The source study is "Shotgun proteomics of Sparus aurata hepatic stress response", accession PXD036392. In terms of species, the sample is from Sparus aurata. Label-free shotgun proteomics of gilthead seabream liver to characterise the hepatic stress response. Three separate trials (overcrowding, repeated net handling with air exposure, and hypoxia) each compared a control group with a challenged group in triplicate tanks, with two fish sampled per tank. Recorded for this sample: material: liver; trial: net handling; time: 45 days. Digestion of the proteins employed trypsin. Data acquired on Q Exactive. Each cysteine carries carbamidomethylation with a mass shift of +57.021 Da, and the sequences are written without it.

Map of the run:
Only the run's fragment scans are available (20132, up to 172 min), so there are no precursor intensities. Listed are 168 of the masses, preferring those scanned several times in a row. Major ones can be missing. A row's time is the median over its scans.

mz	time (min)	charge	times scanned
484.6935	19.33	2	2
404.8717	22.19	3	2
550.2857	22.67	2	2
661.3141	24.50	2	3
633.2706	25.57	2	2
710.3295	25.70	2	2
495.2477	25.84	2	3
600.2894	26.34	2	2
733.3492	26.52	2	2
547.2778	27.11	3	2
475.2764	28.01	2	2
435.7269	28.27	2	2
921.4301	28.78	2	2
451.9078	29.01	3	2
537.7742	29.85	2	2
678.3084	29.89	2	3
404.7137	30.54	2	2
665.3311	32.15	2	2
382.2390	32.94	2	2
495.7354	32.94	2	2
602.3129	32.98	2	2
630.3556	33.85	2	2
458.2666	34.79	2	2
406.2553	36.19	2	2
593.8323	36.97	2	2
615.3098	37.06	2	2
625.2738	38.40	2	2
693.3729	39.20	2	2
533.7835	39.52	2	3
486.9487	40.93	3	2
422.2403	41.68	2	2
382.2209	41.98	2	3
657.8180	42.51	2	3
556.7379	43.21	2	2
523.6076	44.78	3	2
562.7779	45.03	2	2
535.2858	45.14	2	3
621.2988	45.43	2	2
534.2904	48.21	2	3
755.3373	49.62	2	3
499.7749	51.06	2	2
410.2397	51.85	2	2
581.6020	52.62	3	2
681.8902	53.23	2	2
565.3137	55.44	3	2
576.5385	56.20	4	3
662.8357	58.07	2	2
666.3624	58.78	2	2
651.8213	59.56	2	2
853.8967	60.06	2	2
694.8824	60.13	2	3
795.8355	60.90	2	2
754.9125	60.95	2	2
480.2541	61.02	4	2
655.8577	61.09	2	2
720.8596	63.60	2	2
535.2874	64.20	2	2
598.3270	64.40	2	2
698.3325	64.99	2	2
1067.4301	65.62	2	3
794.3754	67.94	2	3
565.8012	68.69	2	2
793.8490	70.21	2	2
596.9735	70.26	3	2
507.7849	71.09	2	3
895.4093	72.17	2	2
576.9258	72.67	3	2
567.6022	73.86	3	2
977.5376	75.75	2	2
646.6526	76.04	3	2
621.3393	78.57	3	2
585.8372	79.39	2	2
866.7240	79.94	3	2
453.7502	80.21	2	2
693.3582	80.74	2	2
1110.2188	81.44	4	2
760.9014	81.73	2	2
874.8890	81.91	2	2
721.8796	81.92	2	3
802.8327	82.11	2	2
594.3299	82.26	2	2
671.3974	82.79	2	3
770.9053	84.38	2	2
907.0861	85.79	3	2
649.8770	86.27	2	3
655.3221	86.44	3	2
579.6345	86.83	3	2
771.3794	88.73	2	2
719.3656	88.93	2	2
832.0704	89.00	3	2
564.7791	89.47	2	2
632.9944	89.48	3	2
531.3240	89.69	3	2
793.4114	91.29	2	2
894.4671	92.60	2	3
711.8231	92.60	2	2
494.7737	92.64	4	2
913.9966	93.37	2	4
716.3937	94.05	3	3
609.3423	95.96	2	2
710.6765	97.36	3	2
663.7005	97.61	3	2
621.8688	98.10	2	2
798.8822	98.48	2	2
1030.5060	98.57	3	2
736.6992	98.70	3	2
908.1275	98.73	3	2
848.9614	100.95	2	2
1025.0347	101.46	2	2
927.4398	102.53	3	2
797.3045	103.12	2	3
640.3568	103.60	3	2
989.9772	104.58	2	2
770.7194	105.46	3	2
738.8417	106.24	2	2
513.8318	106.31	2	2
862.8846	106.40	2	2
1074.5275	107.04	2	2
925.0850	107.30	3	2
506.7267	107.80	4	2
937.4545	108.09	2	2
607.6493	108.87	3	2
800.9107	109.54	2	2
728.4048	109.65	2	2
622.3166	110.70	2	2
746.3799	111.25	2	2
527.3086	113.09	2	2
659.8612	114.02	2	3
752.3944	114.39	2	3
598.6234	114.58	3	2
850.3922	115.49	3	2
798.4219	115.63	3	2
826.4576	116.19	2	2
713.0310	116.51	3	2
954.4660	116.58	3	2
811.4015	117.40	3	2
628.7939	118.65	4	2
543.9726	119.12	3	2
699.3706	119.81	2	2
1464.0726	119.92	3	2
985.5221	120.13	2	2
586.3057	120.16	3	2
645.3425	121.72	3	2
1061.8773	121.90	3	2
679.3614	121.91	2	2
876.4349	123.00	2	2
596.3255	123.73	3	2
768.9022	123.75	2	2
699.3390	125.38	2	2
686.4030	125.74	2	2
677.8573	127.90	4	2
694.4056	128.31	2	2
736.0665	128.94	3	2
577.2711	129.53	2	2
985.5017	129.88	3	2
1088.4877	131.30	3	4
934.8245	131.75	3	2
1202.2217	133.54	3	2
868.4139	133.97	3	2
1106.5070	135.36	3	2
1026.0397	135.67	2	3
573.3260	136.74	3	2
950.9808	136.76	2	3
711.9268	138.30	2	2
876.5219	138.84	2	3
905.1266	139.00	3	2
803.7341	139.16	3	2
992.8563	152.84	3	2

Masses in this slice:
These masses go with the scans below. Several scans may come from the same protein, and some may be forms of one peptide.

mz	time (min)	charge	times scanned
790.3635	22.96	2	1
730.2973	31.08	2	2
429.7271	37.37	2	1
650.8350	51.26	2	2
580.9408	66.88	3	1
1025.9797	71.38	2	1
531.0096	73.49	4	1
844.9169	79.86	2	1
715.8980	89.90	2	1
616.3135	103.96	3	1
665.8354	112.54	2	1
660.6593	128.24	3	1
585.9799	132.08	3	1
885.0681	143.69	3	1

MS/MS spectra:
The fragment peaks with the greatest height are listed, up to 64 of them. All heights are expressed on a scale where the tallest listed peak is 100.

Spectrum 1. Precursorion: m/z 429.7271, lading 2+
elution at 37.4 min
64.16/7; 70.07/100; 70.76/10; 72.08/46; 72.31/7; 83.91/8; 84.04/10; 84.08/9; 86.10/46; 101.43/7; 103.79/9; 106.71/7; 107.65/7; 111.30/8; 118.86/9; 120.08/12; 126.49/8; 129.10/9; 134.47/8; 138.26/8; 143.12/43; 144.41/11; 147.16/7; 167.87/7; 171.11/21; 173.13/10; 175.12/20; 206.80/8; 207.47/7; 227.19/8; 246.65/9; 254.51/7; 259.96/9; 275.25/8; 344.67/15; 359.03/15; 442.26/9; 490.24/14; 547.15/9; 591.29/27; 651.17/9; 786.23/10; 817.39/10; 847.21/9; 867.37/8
Best candidate: AVPTWER
Match confidence: 0.90
From: vitamin-K-epoxide reductase (warfarin-sensitive) (vkorc1, A0A671YEJ2)
Matched peaks: y1+ at 175.12; y3+ at 490.24; y4+ at 591.29; y5++ at 344.67; b2+ at 171.11; a2+ at 143.12; imm. P at 70.07; imm. V at 72.08; imm. E-H2O at 84.04

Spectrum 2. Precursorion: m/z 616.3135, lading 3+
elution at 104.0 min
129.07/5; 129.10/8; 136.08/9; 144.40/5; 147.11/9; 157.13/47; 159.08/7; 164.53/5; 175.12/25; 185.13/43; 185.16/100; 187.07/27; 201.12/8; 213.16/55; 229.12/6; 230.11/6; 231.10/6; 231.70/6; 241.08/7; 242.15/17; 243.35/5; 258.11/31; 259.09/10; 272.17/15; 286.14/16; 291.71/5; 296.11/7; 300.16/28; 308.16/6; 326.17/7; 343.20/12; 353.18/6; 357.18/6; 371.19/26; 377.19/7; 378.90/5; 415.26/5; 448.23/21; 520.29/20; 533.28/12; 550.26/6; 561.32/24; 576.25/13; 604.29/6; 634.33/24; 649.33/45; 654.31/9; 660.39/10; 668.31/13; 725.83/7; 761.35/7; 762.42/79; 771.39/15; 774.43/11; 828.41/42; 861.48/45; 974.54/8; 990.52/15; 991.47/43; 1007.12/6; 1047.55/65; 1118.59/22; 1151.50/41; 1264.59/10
Best candidate: LVLADALCYGHTFNPR
Match confidence: 0.99
From: Cytosol aminopeptidase (LAP3, A0A671YJU8)
Matched peaks: y1+ at 175.12; y2+ at 272.17; y4+ at 533.28; y5+ at 634.33; y6+ at 771.39; y7+ at 828.41; y8+ at 991.47; y9+ at 1151.50; y9++ at 576.25; y10+ at 1264.59; y11++ at 668.31; y12++ at 725.83; y13++ at 761.35; b2+ at 213.16; y6-H2O++ at 377.19; a2+ at 185.16; int(ADA) at 258.11; int(LAD) at 300.16; imm. Y at 136.08
Probably co-isolated: LAGEVLEIMTR, charge 2, m/z 616.34; its peaks: b2+ at 185.13; b3+ at 242.15; b4+ at 371.19; y4+ at 520.29; y5+ at 649.33; y6+ at 762.42; y8+ at 990.52; y9+ at 1047.55; y10+ at 1118.59

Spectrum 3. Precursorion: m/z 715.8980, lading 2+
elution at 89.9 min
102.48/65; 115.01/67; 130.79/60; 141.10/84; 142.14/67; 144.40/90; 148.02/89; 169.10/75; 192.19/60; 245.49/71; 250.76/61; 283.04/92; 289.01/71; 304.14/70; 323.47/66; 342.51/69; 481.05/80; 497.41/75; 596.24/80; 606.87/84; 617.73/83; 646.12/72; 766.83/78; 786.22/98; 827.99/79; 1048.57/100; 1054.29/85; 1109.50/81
Best candidate: APLTPQLLYETGK
Match confidence: 0.60
From: Hydroxylysine kinase (HYKK, A0A671Z466), if the peptide is right
Matched peaks: y9+ at 1048.57; b2+ at 169.10; a2+ at 141.10

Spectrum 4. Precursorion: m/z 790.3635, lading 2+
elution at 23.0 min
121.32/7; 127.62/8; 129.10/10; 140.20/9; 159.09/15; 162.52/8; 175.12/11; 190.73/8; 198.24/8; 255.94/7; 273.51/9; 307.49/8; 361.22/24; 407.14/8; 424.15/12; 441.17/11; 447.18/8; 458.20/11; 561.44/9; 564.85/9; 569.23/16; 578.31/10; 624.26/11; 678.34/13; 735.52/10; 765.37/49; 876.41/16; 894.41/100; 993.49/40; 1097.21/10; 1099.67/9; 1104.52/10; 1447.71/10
Best candidate: ETNNQVESSTESVR
Match confidence: 0.90
From: ferroxidase (HEPH, A0A671WZZ9)
Matched peaks: y1+ at 175.12; y3+ at 361.22; y6+ at 678.34; y7+ at 765.37; y8+ at 894.41; y9+ at 993.49; y8-H2O+ at 876.41; y10-NH3+ at 1104.52; b4-H2O+ at 441.17; b5-H2O+ at 569.23; int(TNNQ) at 458.20

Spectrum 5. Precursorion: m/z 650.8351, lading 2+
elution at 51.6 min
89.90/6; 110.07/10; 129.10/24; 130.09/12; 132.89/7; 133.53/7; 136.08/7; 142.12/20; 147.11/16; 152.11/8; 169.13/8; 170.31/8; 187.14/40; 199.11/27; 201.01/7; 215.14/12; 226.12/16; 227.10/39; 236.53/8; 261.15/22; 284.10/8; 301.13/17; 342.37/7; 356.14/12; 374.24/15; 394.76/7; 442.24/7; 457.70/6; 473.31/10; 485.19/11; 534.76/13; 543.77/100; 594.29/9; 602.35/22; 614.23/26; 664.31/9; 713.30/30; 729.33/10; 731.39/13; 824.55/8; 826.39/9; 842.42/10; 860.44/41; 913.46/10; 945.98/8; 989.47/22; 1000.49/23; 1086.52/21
Best candidate: LTPEEEEVLNK
Match confidence: 0.99
From: 40S ribosomal protein S8 (RPS8, A0A671WHK1)
Matched peaks: y1+ at 147.11; y2+ at 261.15; y3+ at 374.24; y4+ at 473.31; y5+ at 602.35; y6+ at 731.39; y7+ at 860.44; y8+ at 989.47; y9+ at 1086.52; y9++ at 543.77; y10++ at 594.29; b2+ at 215.14; y1-H2O+ at 129.10; y1-NH3+ at 130.09; y7-H2O+ at 842.42; y9-H2O++ at 534.76; a2+ at 187.14; int(TP) at 199.11; int(PE) at 227.10; int(PEE) at 356.14; int(PEEE) at 485.19; int(PEEEE) at 614.23; int(PEEEEV) at 713.30

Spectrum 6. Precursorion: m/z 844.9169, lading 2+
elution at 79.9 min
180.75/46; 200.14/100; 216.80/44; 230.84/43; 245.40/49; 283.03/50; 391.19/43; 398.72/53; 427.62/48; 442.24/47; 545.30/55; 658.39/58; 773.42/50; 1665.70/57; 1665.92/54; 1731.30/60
Best candidate: QVTDCQLADLNNIGK
Match confidence: 0.60
From: Cytosol aminopeptidase (LAP3, A0A671YJU8), if the peptide is right
Matched peaks: y5+ at 545.30; y6+ at 658.39; y7+ at 773.42; a2+ at 200.14

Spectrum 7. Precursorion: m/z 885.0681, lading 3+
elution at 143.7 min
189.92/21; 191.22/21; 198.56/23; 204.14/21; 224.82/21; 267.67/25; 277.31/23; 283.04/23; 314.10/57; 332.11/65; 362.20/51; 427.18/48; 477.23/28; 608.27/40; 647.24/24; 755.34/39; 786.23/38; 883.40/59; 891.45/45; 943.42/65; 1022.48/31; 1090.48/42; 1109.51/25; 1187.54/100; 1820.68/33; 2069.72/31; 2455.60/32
Best candidate: DDTLPGHFPGAINMPFTSFMDASGK
Match confidence: 0.90
From: Sulfurtransferase (TST, A0A671WJ80)
Matched peaks: y2+ at 204.14; y4+ at 362.20; y5+ at 477.23; y6+ at 608.27; y7+ at 755.34; y9+ at 943.42; y10+ at 1090.48; y11+ at 1187.54; b3+ at 332.11; b8+ at 883.40; b3-H2O+ at 314.10; b4-H2O+ at 427.18

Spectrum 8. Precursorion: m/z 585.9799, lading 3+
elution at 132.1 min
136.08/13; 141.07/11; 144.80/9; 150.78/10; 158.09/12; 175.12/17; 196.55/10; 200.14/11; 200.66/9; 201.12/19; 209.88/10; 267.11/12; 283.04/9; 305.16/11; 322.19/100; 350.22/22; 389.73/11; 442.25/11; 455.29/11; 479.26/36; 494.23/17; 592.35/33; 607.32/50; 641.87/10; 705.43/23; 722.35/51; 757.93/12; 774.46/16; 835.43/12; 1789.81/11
Best candidate: IVHEILSELDLGDFR
Match confidence: 0.99
From: histidine--tRNA ligase (HARS1, A0A671VC14)
Matched peaks: y1+ at 175.12; y2+ at 322.19; y4+ at 494.23; y5+ at 607.32; y6+ at 722.35; y7+ at 835.43; b3+ at 350.22; b4+ at 479.26; b5+ at 592.35; b6+ at 705.43; y1-NH3+ at 158.09; y2-NH3+ at 305.16; b7-H2O+ at 774.46; int(LS) at 201.12; int(HE) at 267.11

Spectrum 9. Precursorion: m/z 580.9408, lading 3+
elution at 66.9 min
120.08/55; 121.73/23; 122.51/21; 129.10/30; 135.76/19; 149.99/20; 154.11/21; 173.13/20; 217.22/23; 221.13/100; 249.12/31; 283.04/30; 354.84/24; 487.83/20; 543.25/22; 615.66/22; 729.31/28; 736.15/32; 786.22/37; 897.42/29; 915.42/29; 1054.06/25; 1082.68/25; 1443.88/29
Best candidate: TFLFTSESVGEGHSDK
Match confidence: 0.90
From: S-adenosylmethionine synthase (mat2al, A0A671WKB1)
Matched peaks: y5+ at 543.25; y7+ at 729.31; y9+ at 915.42; b2+ at 249.12; y1-H2O+ at 129.10; y9-H2O+ at 897.42; a2+ at 221.13; imm. F at 120.08

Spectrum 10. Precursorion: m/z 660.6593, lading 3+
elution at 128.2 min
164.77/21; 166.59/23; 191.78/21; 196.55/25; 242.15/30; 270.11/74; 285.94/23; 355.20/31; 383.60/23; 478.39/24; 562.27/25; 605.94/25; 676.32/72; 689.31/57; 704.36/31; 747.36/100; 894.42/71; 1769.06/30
Best candidate: LQFTDVPGDIFANQCVR
Match confidence: 0.90
From: Glucose-6-phosphate 1-dehydrogenase (G6PD, A0A671W2T6)
Matched peaks: y4+ at 562.27; y5+ at 676.32; y6+ at 747.36; y7+ at 894.42; b2+ at 242.15; b6+ at 704.36; int(PGD) at 270.11

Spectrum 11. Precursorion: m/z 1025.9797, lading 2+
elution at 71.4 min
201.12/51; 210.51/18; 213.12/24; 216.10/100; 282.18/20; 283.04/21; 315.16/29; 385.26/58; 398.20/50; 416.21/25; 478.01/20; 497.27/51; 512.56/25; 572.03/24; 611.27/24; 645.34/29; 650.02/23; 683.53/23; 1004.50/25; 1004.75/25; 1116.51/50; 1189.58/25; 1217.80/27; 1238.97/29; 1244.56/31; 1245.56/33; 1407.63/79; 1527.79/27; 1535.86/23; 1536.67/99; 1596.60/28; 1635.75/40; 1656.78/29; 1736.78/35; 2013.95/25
Best candidate: SQVTVEYQDNNGAMEPLR
Match confidence: 0.99
From: S-adenosylmethionine synthase (mat2al, A0A671WKB1)
Matched peaks: y3+ at 385.26; y5+ at 645.34; y10+ at 1116.51; y11+ at 1244.56; y12+ at 1407.63; y13+ at 1536.67; y14+ at 1635.75; y15+ at 1736.78; b2+ at 216.10; b3+ at 315.16; b4+ at 416.21; b4-H2O+ at 398.20; b5-H2O+ at 497.27; int(VT) at 201.12; y11+ isotope at 1245.56

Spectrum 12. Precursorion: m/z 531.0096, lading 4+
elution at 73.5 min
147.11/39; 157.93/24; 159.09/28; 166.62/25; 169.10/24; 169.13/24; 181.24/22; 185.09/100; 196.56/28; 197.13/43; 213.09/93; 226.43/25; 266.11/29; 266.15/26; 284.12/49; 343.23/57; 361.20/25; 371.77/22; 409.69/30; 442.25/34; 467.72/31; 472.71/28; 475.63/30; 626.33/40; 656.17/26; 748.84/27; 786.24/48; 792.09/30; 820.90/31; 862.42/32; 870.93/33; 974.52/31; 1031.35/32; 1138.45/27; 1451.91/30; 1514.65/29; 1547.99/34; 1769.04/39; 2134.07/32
Best candidate: DPAPTSWDWRDHGAVSPVK
Match confidence: 0.90
From: Cathepsin F (ctsf, A0A671YBA4)
Matched peaks: y1+ at 147.11; y3+ at 343.23; y11++ at 626.33; y15++ at 870.93; b2+ at 213.09; b3+ at 284.12; b3-H2O+ at 266.11; a2+ at 185.09; int(PAP) at 266.15; imm. W at 159.09

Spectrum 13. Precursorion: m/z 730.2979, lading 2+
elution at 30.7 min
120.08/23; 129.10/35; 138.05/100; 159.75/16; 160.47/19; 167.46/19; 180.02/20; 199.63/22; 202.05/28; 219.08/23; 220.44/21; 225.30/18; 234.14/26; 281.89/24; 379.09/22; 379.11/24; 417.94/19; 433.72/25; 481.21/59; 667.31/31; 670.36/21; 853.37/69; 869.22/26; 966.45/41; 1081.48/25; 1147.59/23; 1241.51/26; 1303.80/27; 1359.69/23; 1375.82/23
Best candidate: AM[Oxidation]CDLGESVSCSK
Match confidence: 0.99
From: vitamin-K-epoxide reductase (warfarin-sensitive) (vkorc1, A0A671YEJ2)
Matched peaks: y2+ at 234.14; y4+ at 481.21; y6+ at 667.31; y8+ at 853.37; y9+ at 966.45; y10+ at 1081.48; y11+ at 1241.51; b2+ at 219.08; b3+ at 379.11; y1-H2O+ at 129.10

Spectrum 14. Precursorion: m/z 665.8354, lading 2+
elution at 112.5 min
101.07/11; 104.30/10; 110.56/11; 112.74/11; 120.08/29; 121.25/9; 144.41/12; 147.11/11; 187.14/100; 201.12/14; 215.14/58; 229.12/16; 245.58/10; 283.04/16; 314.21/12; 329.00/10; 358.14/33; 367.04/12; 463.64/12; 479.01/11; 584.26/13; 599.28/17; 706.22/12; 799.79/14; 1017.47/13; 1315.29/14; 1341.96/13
Best candidate: TLVEFAAGLAHDS
Match confidence: 0.90
From: Cytosol aminopeptidase (LAP3, A0A671YJU8)
Matched peaks: y3+ at 358.14; y6+ at 599.28; b2+ at 215.14; b3+ at 314.21; a2+ at 187.14; int(VE-CO) at 201.12; int(VE) at 229.12; imm. F at 120.08

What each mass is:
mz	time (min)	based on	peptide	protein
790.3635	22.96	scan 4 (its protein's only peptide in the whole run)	ETNNQVESSTESVR	HEPH (rests on one peptide)
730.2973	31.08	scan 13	AM[Oxidation]CDLGESVSCSK	vkorc1
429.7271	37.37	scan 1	AVPTWER	vkorc1
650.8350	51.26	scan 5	LTPEEEEVLNK	RPS8
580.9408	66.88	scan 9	TFLFTSESVGEGHSDK	mat2al
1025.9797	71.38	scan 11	SQVTVEYQDNNGAMEPLR	mat2al
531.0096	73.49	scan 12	DPAPTSWDWRDHGAVSPVK	ctsf
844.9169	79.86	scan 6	QVTDCQLADLNNIGK (uncertain)	LAP3, if the peptide is right
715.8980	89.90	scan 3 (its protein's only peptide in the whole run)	APLTPQLLYETGK (uncertain)	HYKK, if the peptide is right (rests on one peptide)
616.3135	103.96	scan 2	LVLADALCYGHTFNPR	LAP3
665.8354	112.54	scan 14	TLVEFAAGLAHDS	LAP3
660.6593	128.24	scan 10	LQFTDVPGDIFANQCVR	G6PD
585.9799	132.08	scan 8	IVHEILSELDLGDFR	HARS1
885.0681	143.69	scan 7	DDTLPGHFPGAINMPFTSFMDASGK	TST

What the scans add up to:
- Scans 1 and 13: 2 peptides of vitamin-K-epoxide reductase (warfarin-sensitive) (vkorc1, A0A671YEJ2). These scans cover residues 2-8 and 40-52 of its 163 residues.
- Scans 2 and 14: 2 peptides of Cytosol aminopeptidase (LAP3, A0A671YJU8). These scans cover residues 368-383 and 506-518 of its 518 residues. Scan 6 may belong here too.
- Scans 9 and 11: 2 peptides of S-adenosylmethionine synthase (mat2al, A0A671WKB1). These scans cover residues 11-26 and 176-193 of its 389 residues.